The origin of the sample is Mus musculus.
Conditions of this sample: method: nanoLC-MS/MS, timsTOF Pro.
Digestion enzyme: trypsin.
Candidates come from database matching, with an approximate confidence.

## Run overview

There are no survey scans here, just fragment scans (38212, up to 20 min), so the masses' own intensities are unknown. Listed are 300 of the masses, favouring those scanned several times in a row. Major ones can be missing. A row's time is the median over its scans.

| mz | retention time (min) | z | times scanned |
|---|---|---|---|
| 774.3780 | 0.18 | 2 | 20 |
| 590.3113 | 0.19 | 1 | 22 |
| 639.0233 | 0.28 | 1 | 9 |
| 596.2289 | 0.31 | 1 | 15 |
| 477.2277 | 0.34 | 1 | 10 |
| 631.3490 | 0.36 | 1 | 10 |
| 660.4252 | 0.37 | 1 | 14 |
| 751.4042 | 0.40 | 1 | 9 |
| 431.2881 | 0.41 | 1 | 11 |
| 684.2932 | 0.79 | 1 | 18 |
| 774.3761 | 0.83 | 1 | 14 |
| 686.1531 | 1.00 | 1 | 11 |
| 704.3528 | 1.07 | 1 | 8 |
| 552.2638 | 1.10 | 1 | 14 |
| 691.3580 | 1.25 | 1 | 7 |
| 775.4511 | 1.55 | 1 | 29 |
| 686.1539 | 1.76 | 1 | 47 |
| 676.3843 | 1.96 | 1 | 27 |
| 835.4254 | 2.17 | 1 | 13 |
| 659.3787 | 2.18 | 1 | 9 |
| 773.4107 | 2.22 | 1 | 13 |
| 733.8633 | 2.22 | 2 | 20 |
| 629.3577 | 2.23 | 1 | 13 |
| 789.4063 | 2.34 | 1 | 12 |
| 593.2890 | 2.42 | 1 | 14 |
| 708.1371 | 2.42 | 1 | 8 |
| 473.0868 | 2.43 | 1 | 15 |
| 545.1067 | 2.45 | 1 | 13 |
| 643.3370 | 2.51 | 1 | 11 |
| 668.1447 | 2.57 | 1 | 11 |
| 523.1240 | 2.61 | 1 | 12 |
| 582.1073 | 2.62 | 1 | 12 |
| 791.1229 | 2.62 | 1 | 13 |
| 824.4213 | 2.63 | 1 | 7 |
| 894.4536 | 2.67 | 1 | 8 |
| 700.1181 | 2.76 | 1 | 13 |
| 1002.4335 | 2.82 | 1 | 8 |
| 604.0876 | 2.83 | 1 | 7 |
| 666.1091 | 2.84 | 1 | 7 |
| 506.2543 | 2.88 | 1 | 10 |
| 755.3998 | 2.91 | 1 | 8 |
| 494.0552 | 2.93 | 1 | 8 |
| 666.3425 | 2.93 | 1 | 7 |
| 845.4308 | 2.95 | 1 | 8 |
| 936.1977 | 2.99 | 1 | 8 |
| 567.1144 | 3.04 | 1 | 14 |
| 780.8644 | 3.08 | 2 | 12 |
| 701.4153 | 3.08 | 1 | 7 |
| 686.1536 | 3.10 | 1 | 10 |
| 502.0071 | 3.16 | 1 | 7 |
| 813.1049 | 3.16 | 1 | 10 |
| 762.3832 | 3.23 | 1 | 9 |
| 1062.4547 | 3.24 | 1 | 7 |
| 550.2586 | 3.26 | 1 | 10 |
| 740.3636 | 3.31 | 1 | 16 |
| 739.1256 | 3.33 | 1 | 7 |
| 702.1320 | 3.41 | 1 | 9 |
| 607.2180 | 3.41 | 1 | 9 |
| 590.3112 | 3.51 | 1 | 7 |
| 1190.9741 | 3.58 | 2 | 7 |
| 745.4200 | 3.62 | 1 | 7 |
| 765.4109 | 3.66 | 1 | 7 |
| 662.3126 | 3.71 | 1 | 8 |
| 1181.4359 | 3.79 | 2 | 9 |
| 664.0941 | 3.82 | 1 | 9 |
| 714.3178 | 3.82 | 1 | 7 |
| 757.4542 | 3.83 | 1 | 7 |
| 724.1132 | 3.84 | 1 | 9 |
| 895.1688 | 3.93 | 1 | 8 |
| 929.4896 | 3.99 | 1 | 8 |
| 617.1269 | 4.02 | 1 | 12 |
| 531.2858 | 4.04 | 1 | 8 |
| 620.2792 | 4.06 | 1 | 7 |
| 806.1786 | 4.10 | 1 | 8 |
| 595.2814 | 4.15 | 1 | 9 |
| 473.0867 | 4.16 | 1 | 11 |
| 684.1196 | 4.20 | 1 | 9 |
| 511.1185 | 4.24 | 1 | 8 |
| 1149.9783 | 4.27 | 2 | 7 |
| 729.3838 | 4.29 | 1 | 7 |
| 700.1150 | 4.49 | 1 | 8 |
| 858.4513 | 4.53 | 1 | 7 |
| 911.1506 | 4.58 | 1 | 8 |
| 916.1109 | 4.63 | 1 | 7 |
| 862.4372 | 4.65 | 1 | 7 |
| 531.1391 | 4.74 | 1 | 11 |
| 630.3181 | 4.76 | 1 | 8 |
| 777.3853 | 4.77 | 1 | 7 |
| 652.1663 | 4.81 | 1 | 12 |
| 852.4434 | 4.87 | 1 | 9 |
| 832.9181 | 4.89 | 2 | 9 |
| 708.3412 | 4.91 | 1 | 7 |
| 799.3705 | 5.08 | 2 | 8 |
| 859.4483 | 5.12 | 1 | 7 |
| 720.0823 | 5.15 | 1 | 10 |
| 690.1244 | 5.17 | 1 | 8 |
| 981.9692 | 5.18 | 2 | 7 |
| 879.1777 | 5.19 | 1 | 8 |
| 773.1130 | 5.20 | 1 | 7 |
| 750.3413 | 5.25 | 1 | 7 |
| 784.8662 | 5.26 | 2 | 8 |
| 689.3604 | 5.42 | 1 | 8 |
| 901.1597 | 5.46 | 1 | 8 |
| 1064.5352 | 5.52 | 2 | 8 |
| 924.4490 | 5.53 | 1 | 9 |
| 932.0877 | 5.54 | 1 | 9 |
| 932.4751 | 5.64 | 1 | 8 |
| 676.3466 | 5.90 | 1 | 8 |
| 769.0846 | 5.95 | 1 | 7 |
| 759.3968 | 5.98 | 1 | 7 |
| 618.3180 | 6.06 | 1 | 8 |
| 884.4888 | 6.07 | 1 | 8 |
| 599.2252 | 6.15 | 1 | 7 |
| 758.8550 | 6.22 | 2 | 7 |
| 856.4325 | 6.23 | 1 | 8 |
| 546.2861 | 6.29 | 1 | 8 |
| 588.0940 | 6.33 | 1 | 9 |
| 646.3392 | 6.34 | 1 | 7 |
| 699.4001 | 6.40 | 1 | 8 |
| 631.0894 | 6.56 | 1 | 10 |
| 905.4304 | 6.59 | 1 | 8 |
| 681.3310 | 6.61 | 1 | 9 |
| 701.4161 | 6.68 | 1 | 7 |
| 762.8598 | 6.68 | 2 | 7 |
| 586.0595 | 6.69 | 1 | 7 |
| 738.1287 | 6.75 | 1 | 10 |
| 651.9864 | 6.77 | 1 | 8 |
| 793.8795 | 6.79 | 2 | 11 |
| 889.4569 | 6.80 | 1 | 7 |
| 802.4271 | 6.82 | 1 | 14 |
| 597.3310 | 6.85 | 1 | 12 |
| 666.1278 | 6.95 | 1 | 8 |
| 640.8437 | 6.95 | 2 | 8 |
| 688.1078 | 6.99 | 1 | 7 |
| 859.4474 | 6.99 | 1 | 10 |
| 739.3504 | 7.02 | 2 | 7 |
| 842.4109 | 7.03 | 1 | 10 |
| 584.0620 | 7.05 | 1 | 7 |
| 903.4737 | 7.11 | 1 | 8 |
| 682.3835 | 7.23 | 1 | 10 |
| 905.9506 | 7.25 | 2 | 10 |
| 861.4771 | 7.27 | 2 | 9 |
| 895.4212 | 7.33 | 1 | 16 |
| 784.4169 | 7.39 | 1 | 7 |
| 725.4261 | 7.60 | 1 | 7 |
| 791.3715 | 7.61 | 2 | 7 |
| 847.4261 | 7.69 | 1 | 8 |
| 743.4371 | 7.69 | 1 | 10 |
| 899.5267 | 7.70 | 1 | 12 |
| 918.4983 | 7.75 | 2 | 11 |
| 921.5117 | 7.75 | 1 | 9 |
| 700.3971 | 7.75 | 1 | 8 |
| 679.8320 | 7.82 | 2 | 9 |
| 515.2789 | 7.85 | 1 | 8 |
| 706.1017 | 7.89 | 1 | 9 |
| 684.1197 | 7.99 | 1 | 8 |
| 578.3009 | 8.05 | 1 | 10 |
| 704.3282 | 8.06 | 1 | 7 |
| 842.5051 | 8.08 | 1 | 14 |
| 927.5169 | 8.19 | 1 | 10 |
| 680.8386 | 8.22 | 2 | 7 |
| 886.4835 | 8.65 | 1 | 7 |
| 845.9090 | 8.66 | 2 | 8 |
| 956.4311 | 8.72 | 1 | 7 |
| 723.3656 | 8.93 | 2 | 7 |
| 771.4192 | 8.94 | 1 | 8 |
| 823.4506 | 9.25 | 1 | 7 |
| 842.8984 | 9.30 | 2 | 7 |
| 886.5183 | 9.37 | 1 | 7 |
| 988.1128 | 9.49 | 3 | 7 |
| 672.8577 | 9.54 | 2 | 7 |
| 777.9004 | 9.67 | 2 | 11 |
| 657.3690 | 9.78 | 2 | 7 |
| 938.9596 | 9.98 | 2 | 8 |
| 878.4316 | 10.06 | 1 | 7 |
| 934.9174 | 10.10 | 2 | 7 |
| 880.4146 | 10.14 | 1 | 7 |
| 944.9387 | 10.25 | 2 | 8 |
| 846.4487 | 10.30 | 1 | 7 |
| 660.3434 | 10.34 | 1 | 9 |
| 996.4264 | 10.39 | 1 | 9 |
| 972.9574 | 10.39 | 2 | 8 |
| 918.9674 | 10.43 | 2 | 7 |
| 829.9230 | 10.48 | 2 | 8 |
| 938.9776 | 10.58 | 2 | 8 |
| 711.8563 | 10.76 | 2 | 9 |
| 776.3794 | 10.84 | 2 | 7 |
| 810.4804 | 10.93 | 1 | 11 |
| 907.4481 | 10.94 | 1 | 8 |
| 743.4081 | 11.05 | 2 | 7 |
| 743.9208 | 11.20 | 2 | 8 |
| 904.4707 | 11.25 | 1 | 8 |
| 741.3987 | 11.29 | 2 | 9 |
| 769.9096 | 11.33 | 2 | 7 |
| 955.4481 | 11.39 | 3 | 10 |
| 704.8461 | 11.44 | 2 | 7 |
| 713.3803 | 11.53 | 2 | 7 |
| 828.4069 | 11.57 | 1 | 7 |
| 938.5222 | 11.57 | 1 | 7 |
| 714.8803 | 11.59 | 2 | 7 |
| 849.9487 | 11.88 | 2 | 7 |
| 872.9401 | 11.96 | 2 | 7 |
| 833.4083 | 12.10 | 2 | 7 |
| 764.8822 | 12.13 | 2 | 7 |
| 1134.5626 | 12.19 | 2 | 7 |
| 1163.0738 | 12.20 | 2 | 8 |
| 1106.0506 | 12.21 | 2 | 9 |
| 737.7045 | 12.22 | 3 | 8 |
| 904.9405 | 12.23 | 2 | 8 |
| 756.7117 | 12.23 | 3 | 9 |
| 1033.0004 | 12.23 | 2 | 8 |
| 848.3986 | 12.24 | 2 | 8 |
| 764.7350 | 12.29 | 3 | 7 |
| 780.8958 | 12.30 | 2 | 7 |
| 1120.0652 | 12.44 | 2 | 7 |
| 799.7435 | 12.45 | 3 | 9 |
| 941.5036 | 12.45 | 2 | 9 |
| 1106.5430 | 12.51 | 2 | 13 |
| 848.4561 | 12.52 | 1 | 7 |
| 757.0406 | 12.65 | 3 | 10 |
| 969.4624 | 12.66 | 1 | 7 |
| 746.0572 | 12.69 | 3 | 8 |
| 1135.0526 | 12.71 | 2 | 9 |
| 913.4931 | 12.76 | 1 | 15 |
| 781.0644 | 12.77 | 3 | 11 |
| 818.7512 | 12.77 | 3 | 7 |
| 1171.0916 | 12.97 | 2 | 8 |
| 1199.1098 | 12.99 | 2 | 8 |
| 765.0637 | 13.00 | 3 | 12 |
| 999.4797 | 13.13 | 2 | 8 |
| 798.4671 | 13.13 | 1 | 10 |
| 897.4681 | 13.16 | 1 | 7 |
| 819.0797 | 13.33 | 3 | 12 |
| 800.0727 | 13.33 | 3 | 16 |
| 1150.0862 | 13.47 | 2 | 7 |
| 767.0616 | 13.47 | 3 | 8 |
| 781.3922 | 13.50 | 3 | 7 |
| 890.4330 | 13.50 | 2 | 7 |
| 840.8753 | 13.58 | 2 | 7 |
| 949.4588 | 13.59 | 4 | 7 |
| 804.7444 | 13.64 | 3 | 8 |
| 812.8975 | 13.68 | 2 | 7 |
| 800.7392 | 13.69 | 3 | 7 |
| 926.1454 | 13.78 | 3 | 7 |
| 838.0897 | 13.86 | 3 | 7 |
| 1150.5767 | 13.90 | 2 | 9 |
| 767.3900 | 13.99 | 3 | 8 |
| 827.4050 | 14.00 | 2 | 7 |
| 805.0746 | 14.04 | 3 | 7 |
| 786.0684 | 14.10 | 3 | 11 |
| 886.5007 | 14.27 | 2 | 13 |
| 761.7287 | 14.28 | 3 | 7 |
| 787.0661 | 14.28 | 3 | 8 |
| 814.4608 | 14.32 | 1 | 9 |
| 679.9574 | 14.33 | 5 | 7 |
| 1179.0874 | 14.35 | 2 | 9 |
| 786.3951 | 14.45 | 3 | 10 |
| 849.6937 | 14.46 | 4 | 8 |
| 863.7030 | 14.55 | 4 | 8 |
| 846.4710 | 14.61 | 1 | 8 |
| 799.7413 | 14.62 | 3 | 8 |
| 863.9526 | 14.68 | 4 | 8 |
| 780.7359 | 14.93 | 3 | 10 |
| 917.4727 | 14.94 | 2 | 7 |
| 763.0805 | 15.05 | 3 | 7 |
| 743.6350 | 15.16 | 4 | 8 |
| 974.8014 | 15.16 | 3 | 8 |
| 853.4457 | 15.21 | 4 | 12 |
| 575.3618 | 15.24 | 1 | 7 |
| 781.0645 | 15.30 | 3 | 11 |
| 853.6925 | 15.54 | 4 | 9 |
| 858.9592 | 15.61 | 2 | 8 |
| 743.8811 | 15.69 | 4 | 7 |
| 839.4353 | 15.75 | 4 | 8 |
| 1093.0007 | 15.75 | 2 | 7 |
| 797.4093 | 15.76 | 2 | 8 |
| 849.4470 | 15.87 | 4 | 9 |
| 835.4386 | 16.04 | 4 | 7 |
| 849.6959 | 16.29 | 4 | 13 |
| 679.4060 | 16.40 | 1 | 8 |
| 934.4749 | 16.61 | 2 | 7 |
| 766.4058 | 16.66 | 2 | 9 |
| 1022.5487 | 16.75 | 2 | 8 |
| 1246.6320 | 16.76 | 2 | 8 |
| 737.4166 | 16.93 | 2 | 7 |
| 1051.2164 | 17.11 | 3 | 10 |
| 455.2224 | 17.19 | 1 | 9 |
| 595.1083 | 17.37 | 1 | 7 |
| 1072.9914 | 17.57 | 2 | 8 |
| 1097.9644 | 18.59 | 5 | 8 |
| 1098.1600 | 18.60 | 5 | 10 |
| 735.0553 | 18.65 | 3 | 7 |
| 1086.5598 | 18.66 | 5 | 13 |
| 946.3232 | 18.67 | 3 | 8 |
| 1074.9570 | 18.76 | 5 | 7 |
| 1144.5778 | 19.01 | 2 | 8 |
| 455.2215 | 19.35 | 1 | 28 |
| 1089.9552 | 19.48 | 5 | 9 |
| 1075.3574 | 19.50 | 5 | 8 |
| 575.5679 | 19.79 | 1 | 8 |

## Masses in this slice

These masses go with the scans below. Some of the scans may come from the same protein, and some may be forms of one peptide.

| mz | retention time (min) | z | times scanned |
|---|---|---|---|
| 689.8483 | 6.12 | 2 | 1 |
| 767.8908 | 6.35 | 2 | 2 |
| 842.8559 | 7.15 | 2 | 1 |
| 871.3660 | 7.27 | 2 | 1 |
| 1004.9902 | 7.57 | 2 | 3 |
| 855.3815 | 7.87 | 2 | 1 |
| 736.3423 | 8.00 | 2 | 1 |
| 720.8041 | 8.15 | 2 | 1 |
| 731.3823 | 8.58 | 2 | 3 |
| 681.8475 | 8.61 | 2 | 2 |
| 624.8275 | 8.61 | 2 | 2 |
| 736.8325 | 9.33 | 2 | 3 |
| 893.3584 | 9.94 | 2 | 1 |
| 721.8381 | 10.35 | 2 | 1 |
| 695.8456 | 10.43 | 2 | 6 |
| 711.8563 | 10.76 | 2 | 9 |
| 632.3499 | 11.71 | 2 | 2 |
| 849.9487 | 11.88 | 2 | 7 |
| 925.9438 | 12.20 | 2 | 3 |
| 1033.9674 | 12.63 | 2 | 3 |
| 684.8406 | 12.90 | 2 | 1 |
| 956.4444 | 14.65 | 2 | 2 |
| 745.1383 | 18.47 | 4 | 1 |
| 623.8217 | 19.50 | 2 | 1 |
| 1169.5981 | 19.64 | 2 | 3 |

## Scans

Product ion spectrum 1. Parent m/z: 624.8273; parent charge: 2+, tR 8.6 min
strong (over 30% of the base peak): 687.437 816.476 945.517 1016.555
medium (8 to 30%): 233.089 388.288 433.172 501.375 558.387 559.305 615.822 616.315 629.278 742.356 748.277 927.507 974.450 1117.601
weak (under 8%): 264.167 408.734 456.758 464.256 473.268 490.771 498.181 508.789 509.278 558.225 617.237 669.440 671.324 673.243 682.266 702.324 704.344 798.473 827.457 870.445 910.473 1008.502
Assigned peaks:
388.29,y3
433.17,b4
464.26,y8-H2O²⁺
473.27,y8²⁺
501.38,y4
508.79,y9²⁺
558.39,y5
559.31,y10²⁺
615.82,parent-H2O²⁺
616.32,parent-NH3²⁺
673.24,b6-H2O
687.44,y6
748.28,b7
798.47,y7-H2O
816.48,y7
927.51,y8-H2O
945.52,y8
974.45,b9
1016.56,y9
1117.60,y10
Best match: MTAEEEGLLKK
Confidence: 0.99

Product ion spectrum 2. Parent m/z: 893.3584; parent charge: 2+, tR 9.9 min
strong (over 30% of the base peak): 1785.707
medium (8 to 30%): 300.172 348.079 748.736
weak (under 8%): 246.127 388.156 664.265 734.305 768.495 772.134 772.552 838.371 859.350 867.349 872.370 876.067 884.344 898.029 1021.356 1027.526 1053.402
Assigned peaks:
300.17,b2
664.27,y5
884.34,parent-H2O²⁺
1053.40,y9
1785.71,parent
Best match: WIIC(cam)C(cam)C(cam)GATEC(cam)EAR
Confidence: 0.60
Close rivals: something unlisted (prob. 0.40)

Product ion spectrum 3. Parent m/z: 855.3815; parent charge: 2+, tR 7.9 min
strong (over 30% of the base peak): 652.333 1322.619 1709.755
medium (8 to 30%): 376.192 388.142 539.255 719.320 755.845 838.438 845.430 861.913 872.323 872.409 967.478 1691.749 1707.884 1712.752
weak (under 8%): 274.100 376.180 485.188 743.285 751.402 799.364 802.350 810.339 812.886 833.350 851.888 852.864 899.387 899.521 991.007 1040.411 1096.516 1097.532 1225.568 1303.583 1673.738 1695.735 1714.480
Assigned peaks:
274.10,internal SAD
376.19,y3
388.14,b4
485.19,b5
539.26,y4
652.33,y5
719.32,y12²⁺
743.29,b7
751.40,y6
838.44,y7
872.32,b8
967.48,y8
1040.41,b10-H2O
1096.52,y9
1225.57,y10
1322.62,y11
1709.76,parent
Best match: (cam)-GSADPEEESVLYSNR
Confidence: 0.70
Close rivals: something unlisted (prob. 0.30)

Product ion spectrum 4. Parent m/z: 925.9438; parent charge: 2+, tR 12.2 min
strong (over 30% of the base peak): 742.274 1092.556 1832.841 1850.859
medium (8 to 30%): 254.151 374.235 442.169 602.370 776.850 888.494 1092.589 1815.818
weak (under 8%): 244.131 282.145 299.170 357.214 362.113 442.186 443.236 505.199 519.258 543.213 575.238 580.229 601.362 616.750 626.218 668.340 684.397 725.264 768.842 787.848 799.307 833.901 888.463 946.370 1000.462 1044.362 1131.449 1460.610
Assigned peaks: no assignments
Best match: none found

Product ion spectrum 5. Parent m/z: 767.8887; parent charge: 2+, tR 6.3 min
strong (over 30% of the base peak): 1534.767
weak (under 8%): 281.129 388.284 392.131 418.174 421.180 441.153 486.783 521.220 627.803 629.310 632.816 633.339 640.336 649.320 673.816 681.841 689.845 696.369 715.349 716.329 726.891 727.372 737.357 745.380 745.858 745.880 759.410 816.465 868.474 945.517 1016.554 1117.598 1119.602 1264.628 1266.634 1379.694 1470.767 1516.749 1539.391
Assigned peaks:
388.28,y3
418.17,b3
632.82,y11²⁺
689.85,y12²⁺
816.47,y7
945.52,y8
1016.55,y9
1117.60,y10
1264.63,y11
1534.77,parent
Best match: (cam)-VNM(ox)TAEEEGLLKK
Confidence: 0.35
Close rivals: something unlisted (prob. 0.65)

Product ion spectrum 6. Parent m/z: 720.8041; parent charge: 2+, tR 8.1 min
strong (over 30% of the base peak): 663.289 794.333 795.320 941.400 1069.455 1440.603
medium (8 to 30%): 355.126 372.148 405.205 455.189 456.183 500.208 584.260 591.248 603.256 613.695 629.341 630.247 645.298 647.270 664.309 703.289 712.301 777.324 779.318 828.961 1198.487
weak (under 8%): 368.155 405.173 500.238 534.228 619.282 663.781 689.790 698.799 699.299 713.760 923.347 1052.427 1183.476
Assigned peaks:
372.15,b4
405.17,internal EQF
405.21,y3
500.21,b5
591.25,y9-NH3²⁺
619.28,a6
630.25,b6-NH3
647.27,b6
663.29,y5
663.78,y11²⁺
712.30,parent-NH3²⁺
794.33,y6
941.40,y7
1052.43,y8-NH3
1069.46,y8
1198.49,y9
1440.60,parent
Best match: (cam)-GGAEQFMEETER
Confidence: 0.50
Close rivals: something unlisted (prob. 0.50)

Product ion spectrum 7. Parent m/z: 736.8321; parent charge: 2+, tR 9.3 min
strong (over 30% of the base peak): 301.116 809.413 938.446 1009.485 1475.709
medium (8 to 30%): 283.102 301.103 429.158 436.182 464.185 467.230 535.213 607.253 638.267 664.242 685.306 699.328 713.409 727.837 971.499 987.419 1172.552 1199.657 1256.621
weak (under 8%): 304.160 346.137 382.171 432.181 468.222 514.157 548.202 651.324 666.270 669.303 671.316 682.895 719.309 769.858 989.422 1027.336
Assigned peaks:
283.10,b3-H2O
301.12,b3
304.16,y2
436.18,a4
464.19,b4
467.23,y3
535.21,b5
727.84,parent-H2O²⁺
809.41,y7
938.45,y8
989.42,b10-NH3
1009.49,y9
1172.55,y10
Best match: N(deam)GQYAEASALYER
Confidence: 0.90
Close rivals: NGQ(deam)YAEASALYER (prob. 0.10)
The fragments leave the site open.

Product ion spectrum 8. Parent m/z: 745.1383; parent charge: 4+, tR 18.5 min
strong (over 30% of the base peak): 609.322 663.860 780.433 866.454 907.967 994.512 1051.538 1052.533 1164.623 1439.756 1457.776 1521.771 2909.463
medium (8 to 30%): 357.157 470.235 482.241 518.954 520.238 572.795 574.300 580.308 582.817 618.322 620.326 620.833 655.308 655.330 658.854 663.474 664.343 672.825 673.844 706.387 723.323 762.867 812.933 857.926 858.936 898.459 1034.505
Assigned peaks:
357.16,internal PC(cam)V
518.95,b14³⁺
572.80,b10²⁺
574.30,y11-NH3²⁺
582.82,y11²⁺
609.32,y5
620.33,b11-H2O²⁺
620.83,b11-NH3²⁺
664.34,b12-NH3²⁺
857.93,b15²⁺
866.45,y8
898.46,b8
994.51,y9
1034.51,y10-NH3
1051.54,y10
1052.53,y10 iso1
1164.62,y11
1439.76,b13-H2O
1457.78,b13
Best match: GFHGIKEEVFLSIPC(cam)VLGQSGITDFVK
Confidence: 0.90

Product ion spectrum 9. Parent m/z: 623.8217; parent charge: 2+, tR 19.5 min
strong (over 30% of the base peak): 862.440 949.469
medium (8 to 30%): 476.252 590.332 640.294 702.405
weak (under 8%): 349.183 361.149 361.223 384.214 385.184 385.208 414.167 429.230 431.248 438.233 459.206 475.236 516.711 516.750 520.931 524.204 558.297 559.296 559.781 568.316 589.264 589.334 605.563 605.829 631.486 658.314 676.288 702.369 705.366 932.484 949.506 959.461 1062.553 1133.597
Assigned peaks:
361.22,y3
385.21,b4
429.23,internal LLDS
475.24,y8²⁺
476.25,y4
558.30,y10-H2O²⁺
589.33,y5
658.31,b6
702.41,y6
862.44,y7
949.47,y8
1062.55,y9
1133.60,y10
Best match: (ac)-AALSC(cam)LLDSVR
Confidence: 0.99

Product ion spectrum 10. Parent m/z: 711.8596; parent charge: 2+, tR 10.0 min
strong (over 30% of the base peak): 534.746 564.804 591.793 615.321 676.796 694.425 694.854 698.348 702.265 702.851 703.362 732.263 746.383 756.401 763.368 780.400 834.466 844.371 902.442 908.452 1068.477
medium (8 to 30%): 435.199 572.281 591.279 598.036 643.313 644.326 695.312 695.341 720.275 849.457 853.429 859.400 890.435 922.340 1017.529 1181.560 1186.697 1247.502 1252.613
Assigned peaks:
435.20,y3-NH3
534.75,y9²⁺
572.28,b5
591.28,y10²⁺
615.32,a6
643.31,b6
702.85,parent-H2O²⁺
756.40,b7
763.37,y6-NH3
780.40,y6
890.44,y8-H2O
908.45,y8
1068.48,y9
1181.56,y10
1252.61,y11
Best match: (cam)-IAIC(cam)GAISQYNR
Confidence: 0.85
Close rivals: something unlisted (prob. 0.15)

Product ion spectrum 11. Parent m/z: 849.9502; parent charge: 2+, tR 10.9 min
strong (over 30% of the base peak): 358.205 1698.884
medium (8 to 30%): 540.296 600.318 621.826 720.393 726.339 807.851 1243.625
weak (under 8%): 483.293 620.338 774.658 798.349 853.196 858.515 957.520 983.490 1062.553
Assigned peaks:
358.21,y3
483.29,b4
540.30,b9²⁺
620.34,y5
621.83,b10²⁺
957.52,y8
1062.55,b9-NH3
Best match: (cam)-ALLQC(cam)VHSIYVPNK
Confidence: 0.40
Close rivals: something unlisted (prob. 0.60)

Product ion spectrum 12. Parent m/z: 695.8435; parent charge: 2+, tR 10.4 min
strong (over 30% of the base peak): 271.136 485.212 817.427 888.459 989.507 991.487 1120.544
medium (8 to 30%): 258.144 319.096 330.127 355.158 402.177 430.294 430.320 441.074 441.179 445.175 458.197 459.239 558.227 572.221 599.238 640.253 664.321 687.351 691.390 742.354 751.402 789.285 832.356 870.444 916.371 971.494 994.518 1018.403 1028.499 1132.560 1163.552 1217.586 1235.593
Assigned peaks:
271.14,b2
330.13,internal AEE
402.18,b3
430.29,y4
485.21,b4-H2O
817.43,y7
870.44,y8-H2O
888.46,y8
971.49,y9-H2O
989.51,y9
1018.40,b9
1120.54,y10
Best match: (cam)-VNMTAEEEGLLK
Confidence: 0.70
Close rivals: something unlisted (prob. 0.30)

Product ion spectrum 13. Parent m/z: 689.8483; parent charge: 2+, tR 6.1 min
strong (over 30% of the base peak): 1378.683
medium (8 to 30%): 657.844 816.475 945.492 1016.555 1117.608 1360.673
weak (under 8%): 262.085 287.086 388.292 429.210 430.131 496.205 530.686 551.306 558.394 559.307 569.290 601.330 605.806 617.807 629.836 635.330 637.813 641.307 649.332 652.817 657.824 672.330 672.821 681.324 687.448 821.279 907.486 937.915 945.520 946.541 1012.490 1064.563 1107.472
Compared with scan 1, the neutral mass is about 130.04 Da heavier. The peaks in common include scan 1's y3, y5, y6, y7, y8, y9, y10 and y10²⁺.
Assigned peaks:
262.09,b2
388.29,y3
558.39,y5
559.31,y10²⁺
657.84,parent-CH4SO²⁺
681.32,parent-NH3²⁺
687.45,y6
816.48,y7
945.52,y8
1016.56,y9
1117.61,y10
1378.68,parent
Best match: NM(ox)TAEEEGLLKK
Confidence: 0.99

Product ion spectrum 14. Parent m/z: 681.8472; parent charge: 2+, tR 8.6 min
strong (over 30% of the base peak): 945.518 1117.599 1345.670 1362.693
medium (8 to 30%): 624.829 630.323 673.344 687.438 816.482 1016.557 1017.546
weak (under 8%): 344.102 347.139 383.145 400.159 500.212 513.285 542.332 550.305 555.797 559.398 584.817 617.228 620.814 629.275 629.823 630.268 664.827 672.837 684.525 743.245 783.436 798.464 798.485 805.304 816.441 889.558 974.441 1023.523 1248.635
Against scan 13, this peptide measures about 16.00 Da lighter. The peaks in common include scan 13's y6, y7, y8, y9 and y10.
Assigned peaks:
347.14,b3
400.16,b4-H2O
550.31,y10-H2O²⁺
624.83,y11²⁺
672.84,parent-H2O²⁺
673.34,parent-NH3²⁺
687.44,y6
798.46,y7-H2O
805.30,b7
816.48,y7
945.52,y8
1016.56,y9
1117.60,y10
1248.64,y11
1362.69,parent
Best match: NMTAEEEGLLKK
Confidence: 0.99

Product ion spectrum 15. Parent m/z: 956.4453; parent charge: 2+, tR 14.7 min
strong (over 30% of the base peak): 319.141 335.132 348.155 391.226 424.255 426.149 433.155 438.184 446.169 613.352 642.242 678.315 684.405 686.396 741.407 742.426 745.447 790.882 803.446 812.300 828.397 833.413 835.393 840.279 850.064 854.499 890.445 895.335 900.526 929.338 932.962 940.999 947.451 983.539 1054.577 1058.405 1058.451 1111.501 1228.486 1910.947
Assigned peaks:
335.13,b4
613.35,y5
642.24,b6
684.41,y6
741.41,y7
840.28,b8-H2O
854.50,y8
929.34,b9
947.45,parent-H2O²⁺
983.54,y9
1054.58,y10
1058.41,b10
1228.49,b12
Best match: GGGYFC(cam)SEAELGADLPLR
Confidence: 0.90

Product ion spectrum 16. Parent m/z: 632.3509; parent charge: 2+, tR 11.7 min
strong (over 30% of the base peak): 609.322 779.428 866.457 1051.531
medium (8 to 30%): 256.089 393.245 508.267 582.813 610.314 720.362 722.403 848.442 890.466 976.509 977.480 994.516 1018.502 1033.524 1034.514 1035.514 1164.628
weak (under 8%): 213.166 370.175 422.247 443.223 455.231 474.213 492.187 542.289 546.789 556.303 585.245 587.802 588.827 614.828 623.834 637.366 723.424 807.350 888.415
Against scan 8, this peptide measures about 1713.84 Da lighter. The peaks in common include that scan's y5, y8, y9, y10, y11 and y11²⁺.
Assigned peaks:
393.25,y3
508.27,y4
542.29,b6
582.81,y11²⁺
609.32,y5
623.83,parent-NH3²⁺
637.37,b7-H2O
722.40,y6
779.43,y7
848.44,y8-H2O
866.46,y8
976.51,y9-H2O
977.48,y9-NH3
994.52,y9
1018.50,b10
1033.52,y10-H2O
1034.51,y10-NH3
1035.51,y10-NH3 iso1
1051.53,y10
1164.63,y11
Best match: VLGQSGITDFVK
Confidence: 0.99

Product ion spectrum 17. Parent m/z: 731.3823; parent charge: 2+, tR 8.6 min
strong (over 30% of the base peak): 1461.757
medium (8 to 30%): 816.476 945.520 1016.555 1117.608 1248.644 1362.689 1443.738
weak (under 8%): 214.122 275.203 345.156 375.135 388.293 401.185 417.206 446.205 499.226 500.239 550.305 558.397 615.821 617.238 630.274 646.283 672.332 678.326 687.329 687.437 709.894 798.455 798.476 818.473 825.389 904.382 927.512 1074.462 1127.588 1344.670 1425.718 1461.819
Relative to scan 14, the neutral mass is about 99.07 Da heavier. Shared peaks include scan 14's y6, y7, y8, y9, y10 and y11. Shifted by that mass: that scan's b3 to 446.21 (b4 here), b7 to 904.38 (b8 here).
Assigned peaks:
214.12,b2
275.20,y2
345.16,b3
388.29,y3
446.21,b4
499.23,b5-H2O
550.31,y10-H2O²⁺
558.40,y5
615.82,y11-H2O²⁺
646.28,b6
687.44,y6
798.48,y7-H2O
816.48,y7
904.38,b8
927.51,y8-H2O
945.52,y8
1016.56,y9
1074.46,b10
1117.61,y10
1248.64,y11
1344.67,y12-H2O
1362.69,y12
1461.76,parent
Best match: VNMTAEEEGLLKK
Confidence: 0.99

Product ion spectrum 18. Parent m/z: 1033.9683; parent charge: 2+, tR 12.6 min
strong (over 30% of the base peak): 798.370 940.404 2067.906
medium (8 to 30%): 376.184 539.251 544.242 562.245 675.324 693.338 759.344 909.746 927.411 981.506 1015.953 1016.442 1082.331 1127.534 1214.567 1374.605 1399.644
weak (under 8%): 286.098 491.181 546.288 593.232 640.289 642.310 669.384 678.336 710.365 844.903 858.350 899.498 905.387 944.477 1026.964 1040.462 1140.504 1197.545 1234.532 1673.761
Assigned peaks:
539.25,y4
562.25,b5-H2O
640.29,y5
675.32,b6-H2O
693.34,b6
798.37,y7
927.41,y8
940.40,b8
1127.53,y10
1140.50,b10
1197.55,y11-NH3
1214.57,y11
1374.61,y12
1673.76,b15-H2O
Best match: YSESLLC(cam)SSLESATYSNR
Confidence: 0.90

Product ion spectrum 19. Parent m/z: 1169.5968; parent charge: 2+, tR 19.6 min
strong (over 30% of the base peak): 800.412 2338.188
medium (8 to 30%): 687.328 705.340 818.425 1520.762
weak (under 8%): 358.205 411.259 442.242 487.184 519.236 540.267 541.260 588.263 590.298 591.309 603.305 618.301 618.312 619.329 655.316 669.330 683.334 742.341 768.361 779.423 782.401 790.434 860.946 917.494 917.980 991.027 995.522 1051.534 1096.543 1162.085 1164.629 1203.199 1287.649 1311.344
Compared with scan 8, this peptide measures about 639.35 Da lighter. Shared peaks include that scan's y10 and y11. Moved by the same mass: scan 8's b13 to 818.43 (b7 here).
Assigned peaks:
411.26,internal LSIP
591.31,y5-H2O
618.31,b5
655.32,internal PC(cam)VLGQ
687.33,b6-H2O
705.34,b6
779.42,y7
790.43,a7
800.41,b7-H2O
818.43,b7
860.95,y16²⁺
917.49,y17²⁺
991.03,y18²⁺
1051.53,y10
1096.54,y20-NH3²⁺
1164.63,y11
1287.65,b11
1520.76,y14
2338.19,parent
Best match: EEVFLSIPC(cam)VLGQSGITDFVK
Confidence: 0.90

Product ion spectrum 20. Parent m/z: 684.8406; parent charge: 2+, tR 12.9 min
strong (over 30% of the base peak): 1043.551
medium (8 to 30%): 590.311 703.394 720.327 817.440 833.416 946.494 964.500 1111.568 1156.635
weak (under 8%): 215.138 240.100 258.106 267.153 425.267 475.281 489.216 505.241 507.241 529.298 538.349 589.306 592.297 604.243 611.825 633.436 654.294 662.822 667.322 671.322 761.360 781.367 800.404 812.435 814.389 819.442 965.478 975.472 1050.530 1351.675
Assigned peaks:
240.10,b2-H2O
258.11,b2
475.28,y4
590.31,y5
703.39,y6
761.36,b6-H2O
800.40,y7-NH3
817.44,y7
946.49,y8-H2O
964.50,y8
1111.57,y9
Best match: EQFFNLDTNIK
Confidence: 0.99

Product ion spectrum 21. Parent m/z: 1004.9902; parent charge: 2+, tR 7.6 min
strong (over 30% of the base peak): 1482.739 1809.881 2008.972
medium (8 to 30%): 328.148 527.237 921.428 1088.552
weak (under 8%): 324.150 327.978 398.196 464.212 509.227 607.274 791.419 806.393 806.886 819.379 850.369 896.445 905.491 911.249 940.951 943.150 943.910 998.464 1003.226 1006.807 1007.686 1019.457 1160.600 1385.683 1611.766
Assigned peaks:
328.15,internal PTE
398.20,b4
509.23,b5-H2O
527.24,b5
791.42,y9
806.39,y17²⁺
896.45,y19-H2O²⁺
921.43,b9
940.95,y20²⁺
1088.55,y12
1385.68,y15
1482.74,y16
1611.77,y17
1809.88,y19
2008.97,parent
Best match: (cam)-AAPTEPPEAPEATAAGGVTSK
Confidence: 0.40
Close rivals: something unlisted (prob. 0.60)

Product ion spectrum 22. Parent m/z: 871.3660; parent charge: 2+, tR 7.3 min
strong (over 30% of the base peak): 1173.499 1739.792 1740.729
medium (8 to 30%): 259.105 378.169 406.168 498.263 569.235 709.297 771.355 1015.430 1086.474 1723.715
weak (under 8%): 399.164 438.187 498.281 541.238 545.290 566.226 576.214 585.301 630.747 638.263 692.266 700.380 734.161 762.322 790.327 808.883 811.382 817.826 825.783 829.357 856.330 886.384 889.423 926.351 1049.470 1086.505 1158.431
Assigned peaks:
259.11,b3
406.17,b4
498.26,y4
541.24,a5
569.24,b5
585.30,y5
638.26,b6-H2O
709.30,b7-H2O
762.32,y14-NH3²⁺
771.36,y7
790.33,y15-H2O²⁺
886.38,y8
1015.43,y9
1086.47,y10
1173.50,y11
Best match: (cam)-SGGFYSAEDADSPPER
Confidence: 0.70
Close rivals: something unlisted (prob. 0.30)

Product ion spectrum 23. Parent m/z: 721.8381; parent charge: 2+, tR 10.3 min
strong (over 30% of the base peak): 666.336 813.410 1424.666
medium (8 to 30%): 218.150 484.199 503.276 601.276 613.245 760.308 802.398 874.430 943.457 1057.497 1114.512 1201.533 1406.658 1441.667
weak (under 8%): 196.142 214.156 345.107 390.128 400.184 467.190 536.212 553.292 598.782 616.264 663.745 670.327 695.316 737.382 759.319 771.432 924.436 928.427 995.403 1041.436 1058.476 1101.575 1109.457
Assigned peaks:
214.16,a2
218.15,y2
484.20,b5-NH3
503.28,y5
601.28,y11²⁺
613.25,b6-NH3
666.34,y6
759.32,b7-H2O
760.31,b7-NH3
813.41,y7
924.44,y8-H2O
1057.50,y9
1109.46,b10-NH3
1114.51,y10
1201.53,y11
Best match: QISGDEFYADVAK
Confidence: 0.99

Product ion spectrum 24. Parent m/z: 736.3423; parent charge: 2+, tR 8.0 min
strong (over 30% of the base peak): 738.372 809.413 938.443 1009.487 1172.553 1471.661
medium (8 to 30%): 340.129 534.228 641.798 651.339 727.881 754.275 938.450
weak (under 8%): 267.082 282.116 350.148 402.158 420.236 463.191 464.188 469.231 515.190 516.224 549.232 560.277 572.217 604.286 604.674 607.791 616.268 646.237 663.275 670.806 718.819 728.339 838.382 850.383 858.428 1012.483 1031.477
Relative to scan 7, this peptide measures about 0.98 Da lighter. Shared peaks include scan 7's y7, y8, y9 and y10. Moved by the same mass: scan 7's b5 to 534.23.
Assigned peaks:
282.12,b3-H2O
463.19,b4
516.22,b5-H2O
534.23,b5
641.80,y11-H2O²⁺
646.24,b6-NH3
651.34,y5
663.28,b6
670.81,y12-NH3²⁺
738.37,y6
809.41,y7
938.45,y8
1009.49,y9
1172.55,y10
Best match: NGQYAEASALYER
Confidence: 0.99

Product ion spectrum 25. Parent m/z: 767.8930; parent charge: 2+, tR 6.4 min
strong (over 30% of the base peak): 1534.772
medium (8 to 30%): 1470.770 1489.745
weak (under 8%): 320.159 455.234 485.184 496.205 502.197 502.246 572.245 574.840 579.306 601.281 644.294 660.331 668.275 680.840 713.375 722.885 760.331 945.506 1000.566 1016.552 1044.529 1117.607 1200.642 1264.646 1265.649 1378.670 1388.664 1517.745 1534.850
Assigned peaks:
502.20,b4-NH3
572.25,b5-H2O
680.84,y12-H2O²⁺
945.51,y8
1016.55,y9
1117.61,y10
1200.64,y11-CH4SO
1264.65,y11
1265.65,y11 iso1
1378.67,y12
1388.66,b12
1534.77,parent
Best match: (cam)-VNM(ox)TAEEEGLLKK
Confidence: 0.35
Close rivals: something unlisted (prob. 0.65)

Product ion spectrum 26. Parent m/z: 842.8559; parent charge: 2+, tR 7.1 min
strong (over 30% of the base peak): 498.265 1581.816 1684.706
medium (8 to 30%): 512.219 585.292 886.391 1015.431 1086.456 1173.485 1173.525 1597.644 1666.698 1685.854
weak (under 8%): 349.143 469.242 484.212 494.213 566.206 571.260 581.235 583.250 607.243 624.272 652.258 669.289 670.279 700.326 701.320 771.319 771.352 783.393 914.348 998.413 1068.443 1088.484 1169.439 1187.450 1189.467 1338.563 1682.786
Assigned peaks:
494.21,b5-H2O
498.27,y4
512.22,b5
581.24,b6-H2O
585.29,y5
670.28,b7
700.33,y6
771.35,y7
886.39,y8
914.35,b9
998.41,y9-NH3
1015.43,y9
1068.44,y10-H2O
1086.46,y10
1169.44,b12-H2O
1173.49,y11
1187.45,b12
1684.71,parent
Best match: SGGFYSAEDADSPPER
Confidence: 0.99

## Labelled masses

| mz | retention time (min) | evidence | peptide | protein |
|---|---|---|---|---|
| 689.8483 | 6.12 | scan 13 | NM(ox)TAEEEGLLKK | Ldhc |
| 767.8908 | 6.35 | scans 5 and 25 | (cam)-VNM(ox)TAEEEGLLKK (only a guess) | Ldhc, if the peptide is right |
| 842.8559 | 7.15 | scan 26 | SGGFYSAEDADSPPER | Spata20 |
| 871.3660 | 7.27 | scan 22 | (cam)-SGGFYSAEDADSPPER (uncertain) | Spata20, if the peptide is right |
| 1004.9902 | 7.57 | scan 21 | (cam)-AAPTEPPEAPEATAAGGVTSK (only a guess) | Tkfc, if the peptide is right |
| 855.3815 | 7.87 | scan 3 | (cam)-GSADPEEESVLYSNR (uncertain) | Tomm34, if the peptide is right |
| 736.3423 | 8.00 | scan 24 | NGQYAEASALYER | a variant or close relative of Tomm34 |
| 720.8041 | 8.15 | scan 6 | (cam)-GGAEQFMEETER (only a guess) | Cct7, if the peptide is right |
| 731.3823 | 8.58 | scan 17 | VNMTAEEEGLLKK | Ldhc |
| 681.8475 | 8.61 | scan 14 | NMTAEEEGLLKK | Ldhc |
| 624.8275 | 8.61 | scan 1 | MTAEEEGLLKK | Ldhc |
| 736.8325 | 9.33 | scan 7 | N(deam)GQYAEASALYER (site uncertain) | a variant or close relative of Tomm34 |
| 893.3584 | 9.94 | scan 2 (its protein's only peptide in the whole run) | WIIC(cam)C(cam)C(cam)GATEC(cam)EAR (uncertain) | Banf2, if the peptide is right (rests on one peptide) |
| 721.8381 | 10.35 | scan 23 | QISGDEFYADVAK | Spata20 |
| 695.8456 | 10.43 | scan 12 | (cam)-VNMTAEEEGLLK (uncertain) | Ldhc, if the peptide is right |
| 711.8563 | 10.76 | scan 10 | (cam)-IAIC(cam)GAISQYNR | Ptgr1 |
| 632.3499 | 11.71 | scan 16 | VLGQSGITDFVK | Ldhc |
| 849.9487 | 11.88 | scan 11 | (cam)-ALLQC(cam)VHSIYVPNK (only a guess) | Spata20, if the peptide is right |
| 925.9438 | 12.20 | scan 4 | unknown | - |
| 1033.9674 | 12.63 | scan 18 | YSESLLC(cam)SSLESATYSNR | Tomm34 |
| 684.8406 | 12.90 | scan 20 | EQFFNLDTNIK | Hsd3b6 |
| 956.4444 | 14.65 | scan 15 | GGGYFC(cam)SEAELGADLPLR | Spata20 |
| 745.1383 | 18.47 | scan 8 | GFHGIKEEVFLSIPC(cam)VLGQSGITDFVK | Ldhc |
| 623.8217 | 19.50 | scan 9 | (ac)-AALSC(cam)LLDSVR | Odf1 |
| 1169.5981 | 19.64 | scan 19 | EEVFLSIPC(cam)VLGQSGITDFVK | Ldhc |

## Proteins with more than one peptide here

- Scans 1, 8, 13, 14, 16, 17 and 19: 6 peptides of L-lactate dehydrogenase C chain (Ldhc, P00342). These scans cover residues 279-318 of its 332 residues. Scans 5, 12 and 25 may belong here too.
- Scans 7, 18 and 24: 2 peptides of Mitochondrial import receptor subunit TOM34 (Tomm34, Q9CYG7) or of its close relatives. Scan 3 may belong here too.
- Scans 15, 23 and 26: 3 peptides of Spermatogenesis-associated protein 20 (Spata20, Q80YT5). These scans cover residues 354-366, 380-395 and 620-637 of its 790 residues. Scans 11 and 22 may belong here too.